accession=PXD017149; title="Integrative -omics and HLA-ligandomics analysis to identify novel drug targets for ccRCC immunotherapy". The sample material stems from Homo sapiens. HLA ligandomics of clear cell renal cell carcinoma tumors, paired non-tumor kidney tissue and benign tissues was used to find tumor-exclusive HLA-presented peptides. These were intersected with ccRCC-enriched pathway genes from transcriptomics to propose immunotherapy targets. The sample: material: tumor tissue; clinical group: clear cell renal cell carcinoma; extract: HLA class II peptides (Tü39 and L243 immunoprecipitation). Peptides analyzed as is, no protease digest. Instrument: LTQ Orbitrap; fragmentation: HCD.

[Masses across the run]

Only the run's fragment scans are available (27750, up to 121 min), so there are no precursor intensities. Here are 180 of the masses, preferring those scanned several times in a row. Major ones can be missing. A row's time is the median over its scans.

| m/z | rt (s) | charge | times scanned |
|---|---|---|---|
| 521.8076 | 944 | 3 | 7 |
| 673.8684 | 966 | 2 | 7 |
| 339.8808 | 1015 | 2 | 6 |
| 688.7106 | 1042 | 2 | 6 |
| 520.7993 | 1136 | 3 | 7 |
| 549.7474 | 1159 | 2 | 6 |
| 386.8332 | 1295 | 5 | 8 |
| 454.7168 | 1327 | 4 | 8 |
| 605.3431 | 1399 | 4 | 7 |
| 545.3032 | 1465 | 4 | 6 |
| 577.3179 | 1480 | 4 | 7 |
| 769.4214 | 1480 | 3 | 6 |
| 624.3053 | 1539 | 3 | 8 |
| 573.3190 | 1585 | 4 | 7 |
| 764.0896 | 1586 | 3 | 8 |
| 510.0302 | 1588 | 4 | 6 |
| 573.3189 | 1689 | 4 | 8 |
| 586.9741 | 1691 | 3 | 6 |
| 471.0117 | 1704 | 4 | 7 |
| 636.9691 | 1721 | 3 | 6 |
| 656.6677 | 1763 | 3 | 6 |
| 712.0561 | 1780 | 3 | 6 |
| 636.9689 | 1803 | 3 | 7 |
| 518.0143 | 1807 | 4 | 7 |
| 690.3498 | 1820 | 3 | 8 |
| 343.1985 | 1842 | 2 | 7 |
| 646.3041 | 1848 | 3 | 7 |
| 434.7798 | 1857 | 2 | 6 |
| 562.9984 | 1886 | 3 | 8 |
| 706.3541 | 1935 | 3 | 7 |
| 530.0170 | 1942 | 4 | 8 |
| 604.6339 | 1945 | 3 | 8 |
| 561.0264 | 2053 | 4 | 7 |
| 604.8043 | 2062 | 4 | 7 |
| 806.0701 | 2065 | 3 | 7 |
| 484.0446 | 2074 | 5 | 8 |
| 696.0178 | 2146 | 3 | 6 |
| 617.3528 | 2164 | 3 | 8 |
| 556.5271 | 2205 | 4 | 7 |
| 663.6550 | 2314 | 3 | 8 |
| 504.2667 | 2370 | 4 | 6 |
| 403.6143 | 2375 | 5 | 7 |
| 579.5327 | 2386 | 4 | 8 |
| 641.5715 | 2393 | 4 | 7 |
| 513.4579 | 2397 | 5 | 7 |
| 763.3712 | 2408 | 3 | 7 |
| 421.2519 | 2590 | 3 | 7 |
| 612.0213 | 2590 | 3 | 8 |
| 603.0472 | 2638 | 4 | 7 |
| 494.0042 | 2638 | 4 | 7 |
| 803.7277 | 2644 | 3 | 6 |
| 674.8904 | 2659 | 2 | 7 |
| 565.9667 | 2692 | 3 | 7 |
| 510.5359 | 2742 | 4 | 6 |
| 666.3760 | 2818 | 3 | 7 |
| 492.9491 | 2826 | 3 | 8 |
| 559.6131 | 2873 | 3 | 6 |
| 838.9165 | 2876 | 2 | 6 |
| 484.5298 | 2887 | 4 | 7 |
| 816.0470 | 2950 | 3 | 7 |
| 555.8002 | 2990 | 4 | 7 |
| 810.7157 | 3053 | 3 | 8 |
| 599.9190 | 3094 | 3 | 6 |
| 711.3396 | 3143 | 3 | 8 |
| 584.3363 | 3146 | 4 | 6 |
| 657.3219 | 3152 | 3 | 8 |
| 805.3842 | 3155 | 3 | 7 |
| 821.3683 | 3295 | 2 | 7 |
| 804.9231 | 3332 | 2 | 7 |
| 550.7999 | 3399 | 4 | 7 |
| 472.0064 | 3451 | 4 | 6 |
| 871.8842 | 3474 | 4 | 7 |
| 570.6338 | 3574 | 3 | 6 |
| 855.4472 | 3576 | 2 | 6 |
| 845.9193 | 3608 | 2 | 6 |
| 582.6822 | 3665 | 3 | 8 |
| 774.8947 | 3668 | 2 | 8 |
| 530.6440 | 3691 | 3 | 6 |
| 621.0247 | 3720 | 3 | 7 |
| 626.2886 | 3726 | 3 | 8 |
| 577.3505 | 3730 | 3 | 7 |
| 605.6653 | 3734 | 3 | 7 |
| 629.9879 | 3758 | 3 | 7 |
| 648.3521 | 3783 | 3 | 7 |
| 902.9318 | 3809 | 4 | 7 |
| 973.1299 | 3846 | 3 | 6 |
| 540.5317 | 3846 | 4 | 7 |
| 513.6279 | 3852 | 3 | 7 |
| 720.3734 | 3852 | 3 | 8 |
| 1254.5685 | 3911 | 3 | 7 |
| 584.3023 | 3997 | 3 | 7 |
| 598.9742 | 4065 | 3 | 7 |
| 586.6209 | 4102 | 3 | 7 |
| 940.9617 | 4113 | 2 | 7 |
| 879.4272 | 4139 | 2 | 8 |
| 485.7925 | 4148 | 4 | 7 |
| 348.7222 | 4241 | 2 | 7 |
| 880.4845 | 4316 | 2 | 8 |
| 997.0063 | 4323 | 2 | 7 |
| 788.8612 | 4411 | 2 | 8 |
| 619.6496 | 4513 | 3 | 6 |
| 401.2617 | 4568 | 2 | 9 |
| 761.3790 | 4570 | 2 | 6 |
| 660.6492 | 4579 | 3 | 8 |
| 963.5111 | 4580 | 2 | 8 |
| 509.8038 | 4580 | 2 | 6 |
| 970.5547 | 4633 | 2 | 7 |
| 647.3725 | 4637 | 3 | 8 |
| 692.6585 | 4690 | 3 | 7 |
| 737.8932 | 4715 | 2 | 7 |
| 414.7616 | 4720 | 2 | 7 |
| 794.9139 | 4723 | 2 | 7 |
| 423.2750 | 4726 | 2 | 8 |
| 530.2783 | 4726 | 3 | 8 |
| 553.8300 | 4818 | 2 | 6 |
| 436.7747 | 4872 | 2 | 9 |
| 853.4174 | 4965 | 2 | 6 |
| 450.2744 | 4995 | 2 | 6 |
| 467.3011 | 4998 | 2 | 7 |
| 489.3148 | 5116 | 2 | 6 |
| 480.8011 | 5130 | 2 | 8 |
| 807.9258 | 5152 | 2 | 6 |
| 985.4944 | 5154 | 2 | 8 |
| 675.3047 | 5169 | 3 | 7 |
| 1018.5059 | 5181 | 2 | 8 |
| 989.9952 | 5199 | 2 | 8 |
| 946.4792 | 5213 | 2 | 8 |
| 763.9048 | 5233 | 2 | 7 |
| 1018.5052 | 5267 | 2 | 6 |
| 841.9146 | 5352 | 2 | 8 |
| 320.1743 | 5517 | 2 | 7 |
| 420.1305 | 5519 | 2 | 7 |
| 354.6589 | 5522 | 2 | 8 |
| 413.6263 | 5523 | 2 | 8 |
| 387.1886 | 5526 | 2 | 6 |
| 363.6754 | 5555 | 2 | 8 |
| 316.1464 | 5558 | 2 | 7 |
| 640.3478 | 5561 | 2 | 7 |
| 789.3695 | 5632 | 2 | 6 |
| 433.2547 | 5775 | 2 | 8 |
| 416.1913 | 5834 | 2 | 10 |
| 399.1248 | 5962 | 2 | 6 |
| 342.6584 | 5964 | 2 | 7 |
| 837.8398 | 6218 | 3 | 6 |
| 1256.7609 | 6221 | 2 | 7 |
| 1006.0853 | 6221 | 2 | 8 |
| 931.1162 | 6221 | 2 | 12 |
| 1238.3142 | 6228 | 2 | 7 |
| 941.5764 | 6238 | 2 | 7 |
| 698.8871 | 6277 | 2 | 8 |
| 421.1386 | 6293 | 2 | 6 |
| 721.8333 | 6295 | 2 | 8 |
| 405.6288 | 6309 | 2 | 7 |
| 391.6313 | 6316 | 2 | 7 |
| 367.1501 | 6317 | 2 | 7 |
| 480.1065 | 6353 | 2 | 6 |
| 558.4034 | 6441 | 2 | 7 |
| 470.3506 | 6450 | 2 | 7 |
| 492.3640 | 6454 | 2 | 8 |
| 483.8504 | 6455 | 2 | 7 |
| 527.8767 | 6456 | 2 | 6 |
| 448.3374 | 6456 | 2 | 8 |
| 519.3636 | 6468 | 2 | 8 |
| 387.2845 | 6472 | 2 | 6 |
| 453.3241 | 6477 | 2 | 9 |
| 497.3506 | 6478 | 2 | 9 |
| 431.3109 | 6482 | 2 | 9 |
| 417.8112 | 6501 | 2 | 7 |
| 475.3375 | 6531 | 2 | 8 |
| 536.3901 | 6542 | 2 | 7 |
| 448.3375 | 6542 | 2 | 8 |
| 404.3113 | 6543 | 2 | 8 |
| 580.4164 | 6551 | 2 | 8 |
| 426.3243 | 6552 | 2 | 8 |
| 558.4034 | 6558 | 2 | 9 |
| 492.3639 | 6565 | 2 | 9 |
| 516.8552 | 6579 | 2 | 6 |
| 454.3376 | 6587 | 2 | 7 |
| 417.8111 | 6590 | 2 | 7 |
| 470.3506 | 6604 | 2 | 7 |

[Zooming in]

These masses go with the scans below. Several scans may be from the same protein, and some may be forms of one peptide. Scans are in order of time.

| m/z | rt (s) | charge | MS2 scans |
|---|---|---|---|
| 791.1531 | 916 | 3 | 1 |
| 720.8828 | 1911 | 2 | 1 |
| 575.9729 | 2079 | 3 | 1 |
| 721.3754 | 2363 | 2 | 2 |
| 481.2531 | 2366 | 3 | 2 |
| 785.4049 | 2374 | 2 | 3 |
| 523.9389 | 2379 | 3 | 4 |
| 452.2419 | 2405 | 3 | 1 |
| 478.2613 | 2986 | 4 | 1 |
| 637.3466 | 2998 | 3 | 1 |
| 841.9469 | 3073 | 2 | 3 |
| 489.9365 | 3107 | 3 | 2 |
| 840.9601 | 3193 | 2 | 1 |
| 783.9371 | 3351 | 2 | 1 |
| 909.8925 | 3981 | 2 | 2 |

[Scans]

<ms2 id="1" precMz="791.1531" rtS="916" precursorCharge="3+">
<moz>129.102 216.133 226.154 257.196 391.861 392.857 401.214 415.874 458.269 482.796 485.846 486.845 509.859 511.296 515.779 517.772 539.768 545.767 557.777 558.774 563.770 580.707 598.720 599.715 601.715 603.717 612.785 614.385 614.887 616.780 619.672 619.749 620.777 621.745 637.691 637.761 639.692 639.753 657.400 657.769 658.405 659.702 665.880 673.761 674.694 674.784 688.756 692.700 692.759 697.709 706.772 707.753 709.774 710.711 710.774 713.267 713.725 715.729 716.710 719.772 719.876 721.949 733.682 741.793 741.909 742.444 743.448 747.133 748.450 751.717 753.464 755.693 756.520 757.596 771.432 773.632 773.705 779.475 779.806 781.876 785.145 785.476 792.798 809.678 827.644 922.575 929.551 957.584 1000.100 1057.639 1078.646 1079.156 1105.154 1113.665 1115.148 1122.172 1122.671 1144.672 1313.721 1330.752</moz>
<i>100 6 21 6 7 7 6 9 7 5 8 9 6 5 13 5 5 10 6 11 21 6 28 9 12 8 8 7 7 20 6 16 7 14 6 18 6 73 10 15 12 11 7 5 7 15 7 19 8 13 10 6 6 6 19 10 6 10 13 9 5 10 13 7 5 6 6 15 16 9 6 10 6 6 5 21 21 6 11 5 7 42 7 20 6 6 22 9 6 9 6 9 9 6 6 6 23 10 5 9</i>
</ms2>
Annotated peaks: 216.13 (b2) | 458.27 (b5) | 511.30 (b6-H2O) | 614.39 (b11++) | 614.89 (b11++ isotope) | 657.40 (b7) | 665.88 (y11++) | 721.95 (b13++) | 748.45 (y20+++) | 785.15 (precursor-H2O+++) | 785.48 (precursor-NH3+++) | 929.55 (y8) | 957.58 (y16++) | 1057.64 (y9) | 1078.65 (y19++) | 1079.16 (y19++ isotope) | 1113.67 (y20-NH3++) | 1122.17 (y20++) | 1144.67 (y10) | 1313.72 (y11-NH3) | 1330.75 (y11)
Peptide: KSGGKAKKKKWSKGKVRDKLN (prob. 90%)
Protein: Small ribosomal subunit protein eS25 (RPS25, P62851)

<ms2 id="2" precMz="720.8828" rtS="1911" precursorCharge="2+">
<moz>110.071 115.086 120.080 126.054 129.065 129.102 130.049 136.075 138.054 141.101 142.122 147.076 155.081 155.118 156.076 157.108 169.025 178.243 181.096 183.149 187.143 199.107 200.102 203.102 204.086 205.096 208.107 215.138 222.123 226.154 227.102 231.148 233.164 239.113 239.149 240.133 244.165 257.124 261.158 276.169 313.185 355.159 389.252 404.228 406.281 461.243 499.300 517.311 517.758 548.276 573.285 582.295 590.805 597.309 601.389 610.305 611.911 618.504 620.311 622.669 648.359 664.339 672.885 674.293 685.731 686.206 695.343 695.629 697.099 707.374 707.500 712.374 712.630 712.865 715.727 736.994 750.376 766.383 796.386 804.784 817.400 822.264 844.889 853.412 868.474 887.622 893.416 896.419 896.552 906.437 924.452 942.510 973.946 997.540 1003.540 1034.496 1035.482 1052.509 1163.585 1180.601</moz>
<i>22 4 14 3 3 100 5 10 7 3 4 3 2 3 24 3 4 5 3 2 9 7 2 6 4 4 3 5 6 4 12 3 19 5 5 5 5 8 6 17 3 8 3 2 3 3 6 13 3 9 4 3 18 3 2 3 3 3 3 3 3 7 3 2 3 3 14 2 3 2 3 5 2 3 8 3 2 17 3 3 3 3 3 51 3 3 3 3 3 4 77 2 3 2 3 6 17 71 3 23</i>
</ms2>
Annotated peaks: 120.08 (immonium F) | 129.07 (y1-H2O) | 130.05 (y1-NH3) | 147.08 (y1) | 200.10 (internal QA) | 233.16 (a2) | 261.16 (b2) | 276.17 (internal FK) | 389.25 (b3) | 404.23 (internal FKQ) | 461.24 (y4) | 499.30 (b4-H2O) | 517.31 (b4) | 548.28 (y5) | 582.30 (y11-NH3++) | 590.81 (y11++) | 664.34 (y12++) | 695.34 (y6) | 766.38 (y7) | 853.41 (y8) | 906.44 (y9-H2O) | 924.45 (y9) | 1034.50 (y10-H2O) | 1035.48 (y10-NH3) | 1052.51 (y10) | 1163.59 (y11-NH3) | 1180.60 (y11)
Peptide: IFKQASAFSRASQ (prob. 99%)
Protein: Transforming growth factor-beta-induced protein ig-h3 (TGFBI, Q15582)

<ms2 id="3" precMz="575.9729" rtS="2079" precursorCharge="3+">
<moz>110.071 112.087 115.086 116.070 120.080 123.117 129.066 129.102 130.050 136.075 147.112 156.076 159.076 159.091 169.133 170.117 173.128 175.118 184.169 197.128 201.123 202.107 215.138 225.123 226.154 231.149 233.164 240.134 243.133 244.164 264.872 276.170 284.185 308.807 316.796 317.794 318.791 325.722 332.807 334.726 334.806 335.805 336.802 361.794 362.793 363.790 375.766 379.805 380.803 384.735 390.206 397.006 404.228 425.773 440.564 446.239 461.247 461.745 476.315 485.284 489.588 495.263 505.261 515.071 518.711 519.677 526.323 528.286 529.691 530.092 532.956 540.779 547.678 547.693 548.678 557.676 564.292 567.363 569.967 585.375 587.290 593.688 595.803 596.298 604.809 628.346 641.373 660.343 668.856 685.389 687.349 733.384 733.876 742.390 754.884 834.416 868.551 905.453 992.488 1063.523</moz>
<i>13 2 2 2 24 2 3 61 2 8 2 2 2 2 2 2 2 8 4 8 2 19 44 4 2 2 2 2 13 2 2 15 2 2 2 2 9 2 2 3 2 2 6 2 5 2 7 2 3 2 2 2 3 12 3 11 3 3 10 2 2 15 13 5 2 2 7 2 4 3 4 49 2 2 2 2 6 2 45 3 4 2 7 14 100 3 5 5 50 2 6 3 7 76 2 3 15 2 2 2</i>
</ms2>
Annotated peaks: 112.09 (immonium R-NH3) | 120.08 (immonium F) | 159.08 (internal AS) | 175.12 (y1) | 215.14 (a2) | 225.12 (b2-H2O) | 243.13 (b2) | 276.17 (internal FK) | 390.21 (b3) | 404.23 (internal FKQ) | 446.24 (y12+++) | 461.25 (y4) | 461.75 (y8++) | 495.26 (y13+++) | 505.26 (y9++) | 532.96 (y14+++) | 540.78 (y10++) | 569.97 (precursor-H2O+++) | 595.80 (y11-H2O++) | 596.30 (y11-NH3++) | 604.81 (y11++) | 628.35 (b5-H2O) | 660.34 (b12-NH3++) | 668.86 (b12++) | 687.35 (y6-NH3) | 733.38 (y13-H2O++) | 733.88 (y13-NH3++) | 742.39 (y13++) | 834.42 (y7-NH3) | 905.45 (y8-NH3) | 992.49 (y9-NH3) | 1063.52 (y10-NH3)
Peptide: EIFKQASAFSRASQR (prob. 99%)
Protein: Transforming growth factor-beta-induced protein ig-h3 (TGFBI, Q15582)

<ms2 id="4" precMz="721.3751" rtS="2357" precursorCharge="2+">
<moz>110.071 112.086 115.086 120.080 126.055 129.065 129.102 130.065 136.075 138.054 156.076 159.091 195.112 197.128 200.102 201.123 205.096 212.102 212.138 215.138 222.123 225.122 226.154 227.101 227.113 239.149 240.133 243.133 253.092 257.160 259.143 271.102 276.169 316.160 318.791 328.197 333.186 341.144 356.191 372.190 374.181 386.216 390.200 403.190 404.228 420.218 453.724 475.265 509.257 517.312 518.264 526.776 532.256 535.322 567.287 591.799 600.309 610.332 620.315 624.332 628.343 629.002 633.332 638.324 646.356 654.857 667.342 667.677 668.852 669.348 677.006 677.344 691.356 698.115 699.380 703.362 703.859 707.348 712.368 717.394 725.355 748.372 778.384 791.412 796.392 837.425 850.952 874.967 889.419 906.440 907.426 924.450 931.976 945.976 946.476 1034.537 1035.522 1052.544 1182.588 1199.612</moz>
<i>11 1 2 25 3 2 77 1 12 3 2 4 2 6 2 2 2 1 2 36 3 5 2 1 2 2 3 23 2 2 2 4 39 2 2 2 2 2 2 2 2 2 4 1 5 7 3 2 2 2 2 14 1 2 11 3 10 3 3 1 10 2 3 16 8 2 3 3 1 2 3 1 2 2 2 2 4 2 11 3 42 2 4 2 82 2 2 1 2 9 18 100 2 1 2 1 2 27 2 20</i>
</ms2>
Against scan 3, this peptide measures about 284.16 Da lighter. Recurring here: scan 3's b2, b3 and b12++. Moved by the same mass, divided by the ion's charge: scan 3's y13++ to 600.31 (y11++ here).
Annotated peaks: 112.09 (immonium R-NH3) | 120.08 (immonium F) | 200.10 (internal QA) | 215.14 (a2) | 225.12 (b2-H2O) | 243.13 (b2) | 257.16 (internal KQ) | 276.17 (internal FK) | 316.16 (y3-NH3) | 328.20 (internal KQA) | 333.19 (y3) | 372.19 (b3-H2O) | 390.20 (b3) | 403.19 (y4-NH3) | 404.23 (internal FKQ) | 420.22 (y4) | 453.72 (y9-H2O++) | 475.27 (internal FKQA) | 517.31 (internal IFKQ) | 518.26 (y10-NH3++) | 526.78 (y10++) | 567.29 (y5) | 591.80 (y11-NH3++) | 600.31 (y11++) | 620.32 (y6-H2O) | 624.33 (b11-H2O++) | 628.34 (b5-H2O) | 633.33 (b11++) | 638.32 (y6) | 646.36 (b5) | 668.85 (b12++) | 669.35 (b12++ isotope) | 699.38 (b6-H2O) | 707.35 (y7-H2O) | 712.37 (precursor-H2O++) | 717.39 (b6) | 725.36 (y7) | 778.38 (y8-H2O) | 796.39 (y8) | 906.44 (y9-H2O) | 907.43 (y9-NH3) | 924.45 (y9) | 1034.54 (y10-H2O) | 1035.52 (y10-NH3) | 1052.54 (y10) | 1182.59 (y11-NH3) | 1199.61 (y11)
Peptide: EIFKQASAFSRAS (prob. 99%)
Protein: Transforming growth factor-beta-induced protein ig-h3 (TGFBI, Q15582)

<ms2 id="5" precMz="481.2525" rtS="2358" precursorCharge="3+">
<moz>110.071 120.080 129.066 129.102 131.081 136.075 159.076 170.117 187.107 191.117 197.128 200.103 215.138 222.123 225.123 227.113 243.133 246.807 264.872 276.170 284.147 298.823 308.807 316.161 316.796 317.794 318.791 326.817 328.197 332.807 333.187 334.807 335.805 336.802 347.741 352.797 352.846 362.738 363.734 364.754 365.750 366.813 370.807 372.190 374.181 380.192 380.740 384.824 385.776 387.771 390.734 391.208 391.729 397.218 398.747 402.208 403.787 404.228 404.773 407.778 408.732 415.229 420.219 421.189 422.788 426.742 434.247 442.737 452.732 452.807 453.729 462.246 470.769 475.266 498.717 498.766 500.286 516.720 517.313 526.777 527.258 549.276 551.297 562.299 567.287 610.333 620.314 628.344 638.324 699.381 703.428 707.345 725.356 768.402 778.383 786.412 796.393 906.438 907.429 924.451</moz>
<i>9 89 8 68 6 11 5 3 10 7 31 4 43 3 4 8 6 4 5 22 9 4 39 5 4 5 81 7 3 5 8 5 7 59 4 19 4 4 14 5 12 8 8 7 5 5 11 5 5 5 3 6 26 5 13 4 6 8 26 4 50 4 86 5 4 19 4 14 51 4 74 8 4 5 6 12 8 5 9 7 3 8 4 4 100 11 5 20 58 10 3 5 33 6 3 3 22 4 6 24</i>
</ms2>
The same neutral mass as scan 4, in a different charge state and at about the same time. Recurring here: that scan's y3, y4, y5, y6, y7, y8, y9 and y10++.
Annotated peaks: 120.08 (immonium F) | 159.08 (y2-H2O) | 200.10 (internal QA) | 215.14 (a2) | 225.12 (b2-H2O) | 243.13 (b2) | 276.17 (internal FK) | 284.15 (y5++) | 316.16 (y3-NH3) | 328.20 (internal KQA) | 333.19 (y3) | 372.19 (b3-H2O) | 391.21 (internal FSR) | 402.21 (y4-H2O) | 404.23 (internal FKQ) | 415.23 (internal KQAS) | 420.22 (y4) | 462.25 (internal AFSR) | 475.27 (internal FKQA) | 500.29 (b4-H2O) | 517.31 (internal IFKQ) | 526.78 (y10++) | 549.28 (y5-H2O) | 567.29 (y5) | 620.31 (y6-H2O) | 628.34 (b5-H2O) | 638.32 (y6) | 699.38 (b6-H2O) | 707.35 (y7-H2O) | 725.36 (y7) | 778.38 (y8-H2O) | 786.41 (b7-H2O) | 796.39 (y8) | 906.44 (y9-H2O) | 907.43 (y9-NH3) | 924.45 (y9)
Peptide: EIFKQASAFSRAS (prob. 99%)
Protein: Transforming growth factor-beta-induced protein ig-h3 (TGFBI, Q15582)

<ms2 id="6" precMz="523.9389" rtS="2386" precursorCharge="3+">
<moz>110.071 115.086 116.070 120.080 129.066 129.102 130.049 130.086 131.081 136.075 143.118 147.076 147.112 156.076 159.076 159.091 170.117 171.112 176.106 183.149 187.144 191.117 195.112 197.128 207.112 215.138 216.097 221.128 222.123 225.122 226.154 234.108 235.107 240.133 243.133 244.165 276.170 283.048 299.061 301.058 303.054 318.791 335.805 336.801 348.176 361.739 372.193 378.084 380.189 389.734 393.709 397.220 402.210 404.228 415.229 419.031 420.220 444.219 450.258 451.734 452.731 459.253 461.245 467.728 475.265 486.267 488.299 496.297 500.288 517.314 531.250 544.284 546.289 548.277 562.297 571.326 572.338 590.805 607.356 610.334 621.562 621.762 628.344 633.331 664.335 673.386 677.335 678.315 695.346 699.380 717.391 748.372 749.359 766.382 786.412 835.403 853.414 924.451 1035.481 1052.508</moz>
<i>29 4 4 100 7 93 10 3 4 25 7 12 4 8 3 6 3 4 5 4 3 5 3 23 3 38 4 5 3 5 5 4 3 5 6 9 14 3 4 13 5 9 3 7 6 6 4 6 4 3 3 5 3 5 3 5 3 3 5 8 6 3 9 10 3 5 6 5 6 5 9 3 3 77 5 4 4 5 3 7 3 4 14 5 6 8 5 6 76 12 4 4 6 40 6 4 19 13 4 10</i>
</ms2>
Against scan 5, the neutral mass is about 128.06 Da heavier. Shared peaks include that scan's b2. Shifted by that mass, divided by the ion's charge: that scan's y3 to 461.25 (y4 here), y4 to 548.28 (y5 here), y5 to 695.35 (y6 here), y5++ to 348.18 (y6++ here), y6 to 766.38 (y7 here).
Annotated peaks: 120.08 (immonium F) | 129.07 (y1-H2O) | 130.05 (y1-NH3) | 131.08 (internal AS-CO) | 147.08 (y1) | 159.08 (internal AS) | 207.11 (internal FS-CO) | 215.14 (a2) | 216.10 (y2-H2O) | 222.12 (y4-H2O++) | 225.12 (b2-H2O) | 234.11 (y2) | 235.11 (internal FS) | 243.13 (b2) | 276.17 (internal FK) | 348.18 (y6++) | 372.19 (b3-H2O) | 393.71 (b7-H2O++) | 402.21 (internal SRAS) | 404.23 (internal FKQ) | 415.23 (internal KQAS) | 444.22 (y4-NH3) | 461.25 (y4) | 475.27 (internal FKQA) | 500.29 (b4-H2O) | 517.31 (internal IFKQ) | 531.25 (y5-NH3) | 548.28 (y5) | 590.81 (y11++) | 628.34 (b5-H2O) | 633.33 (b11++) | 664.34 (y12++) | 677.34 (y6-H2O) | 678.32 (y6-NH3) | 695.35 (y6) | 699.38 (b6-H2O) | 717.39 (b6) | 748.37 (y7-H2O) | 749.36 (y7-NH3) | 766.38 (y7) | 786.41 (b7-H2O) | 835.40 (y8-H2O) | 853.41 (y8) | 924.45 (y9) | 1035.48 (y10-NH3) | 1052.51 (y10)
Peptide: EIFKQASAFSRASQ (prob. 99%)
Protein: Transforming growth factor-beta-induced protein ig-h3 (TGFBI, Q15582)

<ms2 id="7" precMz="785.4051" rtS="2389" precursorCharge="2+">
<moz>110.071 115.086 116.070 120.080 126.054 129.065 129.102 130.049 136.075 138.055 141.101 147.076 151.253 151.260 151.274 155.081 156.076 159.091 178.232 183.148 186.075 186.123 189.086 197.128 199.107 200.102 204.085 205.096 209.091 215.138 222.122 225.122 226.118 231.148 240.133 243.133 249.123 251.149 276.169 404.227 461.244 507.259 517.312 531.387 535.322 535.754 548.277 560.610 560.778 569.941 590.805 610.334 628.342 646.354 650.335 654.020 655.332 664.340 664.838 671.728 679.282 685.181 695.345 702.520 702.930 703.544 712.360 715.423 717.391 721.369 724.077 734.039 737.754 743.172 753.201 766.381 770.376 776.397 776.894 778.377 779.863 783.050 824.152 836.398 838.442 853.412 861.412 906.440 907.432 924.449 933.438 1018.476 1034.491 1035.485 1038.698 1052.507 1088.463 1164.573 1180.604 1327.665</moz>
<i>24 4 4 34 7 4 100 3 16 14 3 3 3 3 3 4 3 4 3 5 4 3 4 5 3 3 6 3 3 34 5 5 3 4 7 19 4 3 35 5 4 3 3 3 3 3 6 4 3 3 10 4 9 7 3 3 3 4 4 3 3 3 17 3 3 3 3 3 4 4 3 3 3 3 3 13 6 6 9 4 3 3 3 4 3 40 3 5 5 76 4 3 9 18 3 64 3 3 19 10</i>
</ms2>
The same neutral mass as scan 6, at another charge and at about the same time. Shared peaks include scan 6's y5, y6, y7, y8, y9, y10, y11++ and y12++.
Annotated peaks: 120.08 (immonium F) | 129.07 (y1-H2O) | 130.05 (y1-NH3) | 147.08 (y1) | 200.10 (internal QA) | 215.14 (a2) | 225.12 (b2-H2O) | 243.13 (b2) | 276.17 (internal FK) | 404.23 (internal FKQ) | 461.24 (y4) | 517.31 (internal IFKQ) | 548.28 (y5) | 590.81 (y11++) | 628.34 (b5-H2O) | 646.35 (b5) | 655.33 (y12-H2O++) | 664.34 (y12++) | 664.84 (y12++ isotope) | 695.35 (y6) | 712.36 (b13++) | 717.39 (b6) | 766.38 (y7) | 776.40 (precursor-H2O++) | 776.89 (precursor-NH3++) | 853.41 (y8) | 906.44 (y9-H2O) | 924.45 (y9) | 1034.49 (y10-H2O) | 1035.49 (y10-NH3) | 1052.51 (y10) | 1180.60 (y11) | 1327.67 (y12)
Peptide: EIFKQASAFSRASQ (prob. 99%)
Protein: Transforming growth factor-beta-induced protein ig-h3 (TGFBI, Q15582)

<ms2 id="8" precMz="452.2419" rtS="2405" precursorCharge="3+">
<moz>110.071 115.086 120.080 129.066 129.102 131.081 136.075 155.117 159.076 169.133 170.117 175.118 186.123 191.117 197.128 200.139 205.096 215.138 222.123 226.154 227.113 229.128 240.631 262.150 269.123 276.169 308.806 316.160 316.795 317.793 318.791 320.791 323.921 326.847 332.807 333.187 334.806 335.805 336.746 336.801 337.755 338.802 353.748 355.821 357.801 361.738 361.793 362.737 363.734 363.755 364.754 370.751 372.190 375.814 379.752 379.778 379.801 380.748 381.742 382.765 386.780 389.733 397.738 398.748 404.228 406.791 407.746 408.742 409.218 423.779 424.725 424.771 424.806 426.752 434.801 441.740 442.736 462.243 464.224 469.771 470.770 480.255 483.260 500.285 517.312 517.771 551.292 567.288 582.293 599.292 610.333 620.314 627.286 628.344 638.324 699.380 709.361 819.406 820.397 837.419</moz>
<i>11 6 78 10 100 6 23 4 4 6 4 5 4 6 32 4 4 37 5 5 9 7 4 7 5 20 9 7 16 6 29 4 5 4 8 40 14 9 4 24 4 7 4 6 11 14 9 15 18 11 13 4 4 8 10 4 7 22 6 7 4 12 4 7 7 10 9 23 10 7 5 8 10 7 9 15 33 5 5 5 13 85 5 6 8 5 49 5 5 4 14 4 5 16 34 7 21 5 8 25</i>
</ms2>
Compared with scan 4, the neutral mass is about 87.03 Da lighter. Shifted by that mass: that scan's y4 to 333.19 (y3 here), y5 to 480.26 (y4 here), y6 to 551.29 (y5 here), y7 to 638.32 (y6 here), y8 to 709.36 (y7 here).
Annotated peaks: 120.08 (immonium F) | 215.14 (a2) | 229.13 (y2-NH3) | 240.63 (y4++) | 316.16 (y3-NH3) | 333.19 (y3) | 372.19 (b3-H2O) | 404.23 (internal FKQ) | 462.24 (y4-H2O) | 480.26 (y4) | 483.26 (y9++) | 500.29 (b4-H2O) | 517.31 (internal IFKQ) | 551.29 (y5) | 620.31 (y6-H2O) | 628.34 (b5-H2O) | 638.32 (y6) | 699.38 (b6-H2O) | 709.36 (y7) | 819.41 (y8-H2O) | 820.40 (y8-NH3) | 837.42 (y8)
Peptide: EIFKQASAFSRA (prob. 99%)
Protein: Transforming growth factor-beta-induced protein ig-h3 (TGFBI, Q15582)

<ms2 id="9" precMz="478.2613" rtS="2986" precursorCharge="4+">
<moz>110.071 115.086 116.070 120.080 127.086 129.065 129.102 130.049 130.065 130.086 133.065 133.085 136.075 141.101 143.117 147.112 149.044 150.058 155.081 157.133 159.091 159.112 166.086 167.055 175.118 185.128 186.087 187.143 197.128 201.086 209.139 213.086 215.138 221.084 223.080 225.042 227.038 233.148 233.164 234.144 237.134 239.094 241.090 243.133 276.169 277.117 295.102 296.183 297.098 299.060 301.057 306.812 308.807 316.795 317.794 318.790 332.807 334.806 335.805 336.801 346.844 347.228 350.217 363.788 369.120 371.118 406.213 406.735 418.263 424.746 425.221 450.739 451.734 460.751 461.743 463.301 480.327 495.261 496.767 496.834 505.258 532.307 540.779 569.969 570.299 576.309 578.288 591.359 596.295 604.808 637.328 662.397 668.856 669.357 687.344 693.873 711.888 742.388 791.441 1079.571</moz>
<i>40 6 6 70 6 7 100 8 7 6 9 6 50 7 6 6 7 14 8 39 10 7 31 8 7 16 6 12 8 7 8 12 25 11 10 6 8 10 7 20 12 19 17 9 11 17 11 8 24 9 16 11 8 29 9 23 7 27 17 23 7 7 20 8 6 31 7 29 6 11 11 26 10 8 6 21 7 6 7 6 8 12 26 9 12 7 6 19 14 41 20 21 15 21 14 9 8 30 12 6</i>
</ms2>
Relative to scan 3, the neutral mass is about 184.12 Da heavier. The peaks in common include scan 3's y1, y8++, y9++, y10++, y11++, y13++ and y13+++.
Annotated peaks: 120.08 (immonium F) | 157.13 (a2) | 175.12 (y1) | 185.13 (b2) | 406.74 (b7-H2O++) | 461.74 (y8++) | 495.26 (y13+++) | 505.26 (y9++) | 540.78 (y10++) | 596.30 (y11-NH3++) | 604.81 (y11++) | 668.86 (y12++) | 669.36 (y12++ isotope) | 687.34 (y6-NH3) | 742.39 (y13++)
Peptide: ALEIFKQASAFSRASQR (prob. 99%)
Protein: Transforming growth factor-beta-induced protein ig-h3 (TGFBI, Q15582)

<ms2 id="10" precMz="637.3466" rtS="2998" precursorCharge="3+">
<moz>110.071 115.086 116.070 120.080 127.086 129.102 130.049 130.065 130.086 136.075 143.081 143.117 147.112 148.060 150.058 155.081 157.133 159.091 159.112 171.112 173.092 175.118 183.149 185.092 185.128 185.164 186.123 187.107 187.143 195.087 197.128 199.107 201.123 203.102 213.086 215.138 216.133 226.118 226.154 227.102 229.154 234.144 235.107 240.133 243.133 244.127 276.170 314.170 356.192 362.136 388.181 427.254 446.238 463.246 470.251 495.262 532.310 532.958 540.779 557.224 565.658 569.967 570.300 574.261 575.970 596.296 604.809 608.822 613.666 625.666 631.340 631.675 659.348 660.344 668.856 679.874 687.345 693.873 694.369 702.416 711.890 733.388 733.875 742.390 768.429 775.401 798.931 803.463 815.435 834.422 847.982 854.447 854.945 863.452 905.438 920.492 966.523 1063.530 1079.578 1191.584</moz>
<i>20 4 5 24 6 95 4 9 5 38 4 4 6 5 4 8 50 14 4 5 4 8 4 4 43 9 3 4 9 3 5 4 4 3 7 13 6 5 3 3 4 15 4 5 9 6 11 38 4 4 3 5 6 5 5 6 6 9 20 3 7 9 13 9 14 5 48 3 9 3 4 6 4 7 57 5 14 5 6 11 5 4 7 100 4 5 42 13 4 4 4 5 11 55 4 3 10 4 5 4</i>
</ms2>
The same neutral mass as scan 9, in a different charge state and at about the same time. Recurring here: that scan's b2, y1, y10++, y11++, y12++ and y13++.
Annotated peaks: 120.08 (immonium F) | 157.13 (a2) | 175.12 (y1) | 185.13 (b2) | 215.14 (internal LE-CO) | 235.11 (internal FS) | 243.13 (internal LE) | 276.17 (internal FK) | 314.17 (b3) | 427.25 (b4) | 532.96 (y14+++) | 540.78 (y10++) | 575.97 (y15+++) | 596.30 (y11-NH3++) | 604.81 (y11++) | 613.67 (y16+++) | 631.34 (precursor-H2O+++) | 631.68 (precursor-NH3+++) | 660.34 (y12-NH3++) | 668.86 (y12++) | 687.35 (y6-NH3) | 702.42 (b6) | 733.39 (y13-H2O++) | 733.88 (y13-NH3++) | 742.39 (y13++) | 798.93 (y14++) | 834.42 (y7-NH3) | 854.45 (y15-H2O++) | 854.95 (y15-NH3++) | 863.45 (y15++) | 1063.53 (y10-NH3) | 1191.58 (y11-NH3)
Peptide: ALEIFKQASAFSRASQR (prob. 90%)
Protein: Transforming growth factor-beta-induced protein ig-h3 (TGFBI, Q15582)

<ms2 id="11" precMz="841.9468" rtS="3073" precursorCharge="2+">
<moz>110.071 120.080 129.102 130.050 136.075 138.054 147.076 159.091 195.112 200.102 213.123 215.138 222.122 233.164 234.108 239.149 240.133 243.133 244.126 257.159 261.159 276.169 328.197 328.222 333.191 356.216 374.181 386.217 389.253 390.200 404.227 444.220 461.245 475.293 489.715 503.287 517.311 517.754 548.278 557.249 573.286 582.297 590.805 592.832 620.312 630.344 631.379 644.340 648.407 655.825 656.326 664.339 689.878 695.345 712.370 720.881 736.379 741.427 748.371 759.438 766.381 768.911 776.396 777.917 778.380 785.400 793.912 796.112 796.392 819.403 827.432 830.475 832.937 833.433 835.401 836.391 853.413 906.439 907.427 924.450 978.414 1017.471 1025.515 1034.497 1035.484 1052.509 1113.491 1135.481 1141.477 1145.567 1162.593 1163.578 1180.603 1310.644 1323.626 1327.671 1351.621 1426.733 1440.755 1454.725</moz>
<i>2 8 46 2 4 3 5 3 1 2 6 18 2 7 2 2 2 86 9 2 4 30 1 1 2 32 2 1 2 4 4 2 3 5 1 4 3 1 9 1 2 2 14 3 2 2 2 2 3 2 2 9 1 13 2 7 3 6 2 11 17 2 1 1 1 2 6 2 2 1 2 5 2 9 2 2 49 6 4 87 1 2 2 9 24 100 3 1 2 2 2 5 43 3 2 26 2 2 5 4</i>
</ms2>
Against scan 7, the neutral mass is about 113.08 Da heavier. Recurring here: scan 7's y7, y8, y9, y10, y11, y11++, y12 and y12++. Shifted by that mass, divided by the ion's charge: scan 7's b2 to 356.22 (b3 here), b5 to 759.44 (b6 here), b6 to 830.48 (b7 here), b13++ to 768.91 (b14++ here).
Annotated peaks: 120.08 (immonium F) | 130.05 (y1-NH3) | 147.08 (y1) | 200.10 (internal QA) | 215.14 (a2) | 233.16 (internal IF-CO) | 234.11 (y2) | 243.13 (b2) | 257.16 (internal KQ) | 261.16 (internal IF) | 276.17 (internal FK) | 328.20 (internal KQA) | 328.22 (a3) | 356.22 (b3) | 389.25 (internal IFK) | 390.20 (internal EIF) | 404.23 (internal FKQ) | 444.22 (y4-NH3) | 461.25 (y4) | 475.29 (a4) | 503.29 (b4) | 517.31 (internal IFKQ) | 517.75 (y10-H2O++) | 548.28 (y5) | 582.30 (y11-NH3++) | 590.81 (y11++) | 631.38 (b5) | 655.83 (y12-NH3++) | 656.33 (y12-NH3++ isotope) | 664.34 (y12++) | 689.88 (b12++) | 695.35 (y6) | 712.37 (y13-NH3++) | 720.88 (y13++) | 741.43 (b6-H2O) | 748.37 (y7-H2O) | 759.44 (b6) | 766.38 (y7) | 768.91 (b14++) | 776.40 (y14-H2O++) | 785.40 (y14++) | 830.48 (b7) | 832.94 (precursor-H2O++) | 833.43 (precursor-NH3++) | 835.40 (y8-H2O) | 836.39 (y8-NH3) | 853.41 (y8) | 906.44 (y9-H2O) | 907.43 (y9-NH3) | 924.45 (y9) | 1034.50 (y10-H2O) | 1035.48 (y10-NH3) | 1052.51 (y10) | 1162.59 (y11-H2O) | 1163.58 (y11-NH3) | 1180.60 (y11) | 1310.64 (y12-NH3) | 1327.67 (y12) | 1440.76 (y13)
Peptide: LEIFKQASAFSRASQ (prob. 99%)
Protein: Transforming growth factor-beta-induced protein ig-h3 (TGFBI, Q15582)

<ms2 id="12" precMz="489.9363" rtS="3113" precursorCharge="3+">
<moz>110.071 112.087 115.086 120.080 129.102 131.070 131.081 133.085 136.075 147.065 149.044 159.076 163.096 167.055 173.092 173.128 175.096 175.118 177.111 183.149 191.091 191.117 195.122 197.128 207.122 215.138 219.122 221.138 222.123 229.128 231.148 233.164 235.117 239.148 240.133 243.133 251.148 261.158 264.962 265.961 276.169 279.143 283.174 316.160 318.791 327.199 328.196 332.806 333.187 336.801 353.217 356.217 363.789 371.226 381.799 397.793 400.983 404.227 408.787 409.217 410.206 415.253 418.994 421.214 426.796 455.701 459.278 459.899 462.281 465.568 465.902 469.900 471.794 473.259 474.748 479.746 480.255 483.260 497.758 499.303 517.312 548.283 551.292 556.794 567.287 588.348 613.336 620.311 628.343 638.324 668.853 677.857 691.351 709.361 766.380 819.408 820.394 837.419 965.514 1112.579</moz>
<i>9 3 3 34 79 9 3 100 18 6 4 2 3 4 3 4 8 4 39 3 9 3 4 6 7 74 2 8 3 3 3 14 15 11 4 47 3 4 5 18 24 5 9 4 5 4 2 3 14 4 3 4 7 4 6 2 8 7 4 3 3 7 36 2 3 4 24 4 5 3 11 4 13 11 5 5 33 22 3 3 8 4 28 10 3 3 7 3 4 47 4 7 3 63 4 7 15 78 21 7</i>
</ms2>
Relative to scan 8, the neutral mass is about 113.08 Da heavier. Recurring here: that scan's y3, y4, y5, y6, y7, y8 and y9++.
Annotated peaks: 112.09 (immonium R-NH3) | 120.08 (immonium F) | 131.08 (internal AS-CO) | 159.08 (internal AS) | 215.14 (a2) | 229.13 (y2-NH3) | 233.16 (internal IF-CO) | 243.13 (b2) | 261.16 (internal IF) | 276.17 (internal FK) | 316.16 (y3-NH3) | 328.20 (internal KQA) | 333.19 (y3) | 356.22 (b3) | 404.23 (internal FKQ) | 410.21 (y8-H2O++) | 474.75 (y9-NH3++) | 480.26 (y4) | 483.26 (y9++) | 517.31 (internal IFKQ) | 548.28 (y10-NH3++) | 551.29 (y5) | 556.79 (y10++) | 613.34 (y11++) | 620.31 (y6-H2O) | 638.32 (y6) | 668.85 (y12-H2O++) | 677.86 (y12++) | 691.35 (y7-H2O) | 709.36 (y7) | 819.41 (y8-H2O) | 820.39 (y8-NH3) | 837.42 (y8) | 965.51 (y9) | 1112.58 (y10)
Peptide: LEIFKQASAFSRA (prob. 99%)
Protein: Transforming growth factor-beta-induced protein ig-h3 (TGFBI, Q15582)

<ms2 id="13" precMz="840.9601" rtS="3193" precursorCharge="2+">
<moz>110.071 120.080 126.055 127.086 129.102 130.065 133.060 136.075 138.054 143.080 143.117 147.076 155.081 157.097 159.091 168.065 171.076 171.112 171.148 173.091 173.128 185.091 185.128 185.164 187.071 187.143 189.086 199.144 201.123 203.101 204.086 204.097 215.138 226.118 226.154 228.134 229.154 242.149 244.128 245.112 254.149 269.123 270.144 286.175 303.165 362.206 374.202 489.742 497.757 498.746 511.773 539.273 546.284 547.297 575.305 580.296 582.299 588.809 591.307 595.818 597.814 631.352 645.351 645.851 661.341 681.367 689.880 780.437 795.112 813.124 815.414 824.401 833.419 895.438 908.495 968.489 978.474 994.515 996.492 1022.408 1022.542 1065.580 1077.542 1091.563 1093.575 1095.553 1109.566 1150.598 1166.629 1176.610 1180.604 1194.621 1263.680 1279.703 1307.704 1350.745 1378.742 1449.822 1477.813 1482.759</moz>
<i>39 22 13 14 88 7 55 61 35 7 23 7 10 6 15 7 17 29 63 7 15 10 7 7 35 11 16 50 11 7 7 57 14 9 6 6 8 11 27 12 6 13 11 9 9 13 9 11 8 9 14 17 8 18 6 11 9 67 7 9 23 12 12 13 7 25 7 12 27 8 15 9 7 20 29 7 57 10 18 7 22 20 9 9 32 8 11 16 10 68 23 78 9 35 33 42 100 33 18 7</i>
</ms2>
Annotated peaks: 133.06 (y1) | 136.08 (immonium Y) | 143.12 (internal AV-CO) | 155.08 (internal AT-H2O) | 171.11 (internal AV) | 171.15 (a2) | 173.09 (internal AT) | 185.13 (internal LA) | 187.07 (y2-NH3) | 187.14 (internal TL-CO) | 199.14 (b2) | 204.10 (y2) | 215.14 (internal TL) | 228.13 (internal VQ) | 242.15 (internal AVA) | 286.18 (internal ATL) | 303.17 (y3) | 362.21 (b3) | 374.20 (y4) | 511.77 (b8++) | 547.30 (internal YRVQ) | 582.30 (internal VYYR) | 588.81 (b10-H2O++) | 597.81 (b10++) | 645.35 (b11-H2O++) | 645.85 (b11-H2O++ isotope) | 681.37 (b5) | 689.88 (b12++) | 780.44 (b6) | 908.50 (b7) | 1022.54 (b8) | 1065.58 (a9) | 1093.58 (b9) | 1166.63 (a10) | 1176.61 (b10-H2O) | 1194.62 (b10) | 1279.70 (a11) | 1307.70 (b11) | 1350.75 (a12) | 1378.74 (b12) | 1449.82 (a13) | 1477.81 (b13) | 1482.76 (y13)
Peptide: VVYYRVQNATLAVAN (prob. 99%)
Protein: Stomatin (STOM, P27105)

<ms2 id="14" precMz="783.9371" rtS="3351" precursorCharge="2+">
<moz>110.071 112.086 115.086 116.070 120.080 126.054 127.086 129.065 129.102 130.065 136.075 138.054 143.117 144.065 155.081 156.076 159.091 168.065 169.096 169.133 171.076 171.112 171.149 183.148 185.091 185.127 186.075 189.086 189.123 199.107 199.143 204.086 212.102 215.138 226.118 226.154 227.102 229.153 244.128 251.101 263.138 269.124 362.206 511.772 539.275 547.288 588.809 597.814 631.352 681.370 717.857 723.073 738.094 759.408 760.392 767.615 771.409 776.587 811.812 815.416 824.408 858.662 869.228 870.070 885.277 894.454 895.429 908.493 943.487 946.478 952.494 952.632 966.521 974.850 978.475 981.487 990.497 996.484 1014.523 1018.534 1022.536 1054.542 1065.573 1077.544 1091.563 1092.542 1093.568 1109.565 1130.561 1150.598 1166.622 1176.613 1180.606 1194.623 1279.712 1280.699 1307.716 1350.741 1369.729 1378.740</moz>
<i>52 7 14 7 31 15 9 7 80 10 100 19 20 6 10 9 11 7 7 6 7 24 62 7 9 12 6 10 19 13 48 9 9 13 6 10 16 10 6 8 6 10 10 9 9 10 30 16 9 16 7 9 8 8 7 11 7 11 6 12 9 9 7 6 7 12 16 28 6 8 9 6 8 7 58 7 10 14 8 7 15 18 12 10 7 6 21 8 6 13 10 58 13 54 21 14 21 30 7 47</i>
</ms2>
Relative to scan 13, this peptide measures about 114.05 Da lighter. Recurring here: scan 13's b7, b8, b8++, b9, b10, b10++, b11 and b12. Shifted by that mass: scan 13's y3 to 189.12 (y2 here).
Annotated peaks: 112.09 (immonium R-NH3) | 136.08 (immonium Y) | 171.11 (y2-H2O) | 171.15 (a2) | 189.12 (y2) | 199.14 (b2) | 362.21 (b3) | 511.77 (b8++) | 547.29 (b9++) | 588.81 (b10-H2O++) | 597.81 (b10++) | 681.37 (b5) | 908.49 (b7) | 1022.54 (b8) | 1065.57 (a9) | 1093.57 (b9) | 1166.62 (a10) | 1176.61 (b10-H2O) | 1194.62 (b10) | 1279.71 (a11) | 1307.72 (b11) | 1350.74 (a12) | 1378.74 (b12)
Peptide: VVYYRVQNATLAVA (prob. 99%)
Protein: Stomatin (STOM, P27105)

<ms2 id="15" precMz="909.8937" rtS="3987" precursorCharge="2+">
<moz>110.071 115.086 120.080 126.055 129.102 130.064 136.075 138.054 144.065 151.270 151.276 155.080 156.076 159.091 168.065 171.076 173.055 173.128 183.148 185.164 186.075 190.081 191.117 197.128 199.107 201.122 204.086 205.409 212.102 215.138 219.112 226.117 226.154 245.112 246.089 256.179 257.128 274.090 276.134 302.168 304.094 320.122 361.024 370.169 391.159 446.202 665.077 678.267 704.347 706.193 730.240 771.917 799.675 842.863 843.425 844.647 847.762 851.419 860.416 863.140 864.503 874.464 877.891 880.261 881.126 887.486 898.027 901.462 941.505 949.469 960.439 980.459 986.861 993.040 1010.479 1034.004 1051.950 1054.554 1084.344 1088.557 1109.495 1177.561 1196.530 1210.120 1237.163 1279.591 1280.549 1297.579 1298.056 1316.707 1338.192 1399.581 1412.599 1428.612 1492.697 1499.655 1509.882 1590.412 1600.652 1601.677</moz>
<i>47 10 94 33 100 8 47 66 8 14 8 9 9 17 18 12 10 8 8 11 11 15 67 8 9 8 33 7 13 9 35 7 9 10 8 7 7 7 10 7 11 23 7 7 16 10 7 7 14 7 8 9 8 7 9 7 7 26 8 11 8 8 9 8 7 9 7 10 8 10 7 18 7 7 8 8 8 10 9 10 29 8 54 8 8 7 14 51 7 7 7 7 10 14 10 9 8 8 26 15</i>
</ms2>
Annotated peaks: 120.08 (immonium F) | 173.06 (y2-NH3) | 190.08 (y2) | 191.12 (a2) | 219.11 (b2) | 276.13 (b3) | 304.09 (y3-NH3) | 320.12 (internal FGD) | 391.16 (b4) | 704.35 (y6) | 851.42 (y7) | 980.46 (y8) | 1109.50 (y9) | 1196.53 (y10) | 1280.55 (y11-NH3) | 1297.58 (y11) | 1399.58 (b12) | 1428.61 (y12) | 1600.65 (y14)
Peptide: AFGDMTSEEFRQVMNG (prob. 99%)
Protein: Procathepsin L (CTSL, P07711)

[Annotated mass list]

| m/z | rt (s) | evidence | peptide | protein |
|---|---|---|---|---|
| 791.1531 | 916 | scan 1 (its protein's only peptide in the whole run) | KSGGKAKKKKWSKGKVRDKLN | RPS25 (rests on one peptide) |
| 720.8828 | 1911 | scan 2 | IFKQASAFSRASQ | TGFBI |
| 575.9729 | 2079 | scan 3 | EIFKQASAFSRASQR | TGFBI |
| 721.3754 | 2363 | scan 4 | EIFKQASAFSRAS | TGFBI |
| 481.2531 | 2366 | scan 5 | EIFKQASAFSRAS | TGFBI |
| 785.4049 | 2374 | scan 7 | EIFKQASAFSRASQ | TGFBI |
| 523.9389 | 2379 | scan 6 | EIFKQASAFSRASQ | TGFBI |
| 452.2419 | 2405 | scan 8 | EIFKQASAFSRA | TGFBI |
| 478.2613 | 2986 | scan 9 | ALEIFKQASAFSRASQR | TGFBI |
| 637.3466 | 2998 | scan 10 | ALEIFKQASAFSRASQR | TGFBI |
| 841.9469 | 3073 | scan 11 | LEIFKQASAFSRASQ | TGFBI |
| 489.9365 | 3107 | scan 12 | LEIFKQASAFSRA | TGFBI |
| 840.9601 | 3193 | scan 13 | VVYYRVQNATLAVAN | STOM |
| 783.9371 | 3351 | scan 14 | VVYYRVQNATLAVA | STOM |
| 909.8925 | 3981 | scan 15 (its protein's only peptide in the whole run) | AFGDMTSEEFRQVMNG | CTSL (rests on one peptide) |

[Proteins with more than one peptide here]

- Scans 2, 3, 4, 5, 6, 7, 8, 9, 10, 11 and 12: 8 peptides of Transforming growth factor-beta-induced protein ig-h3 (TGFBI, Q15582). These scans cover residues 650-666 of its 683 residues.
- Scans 13 and 14: 2 peptides of Stomatin (STOM, P27105). These scans cover residues 121-135 of its 288 residues.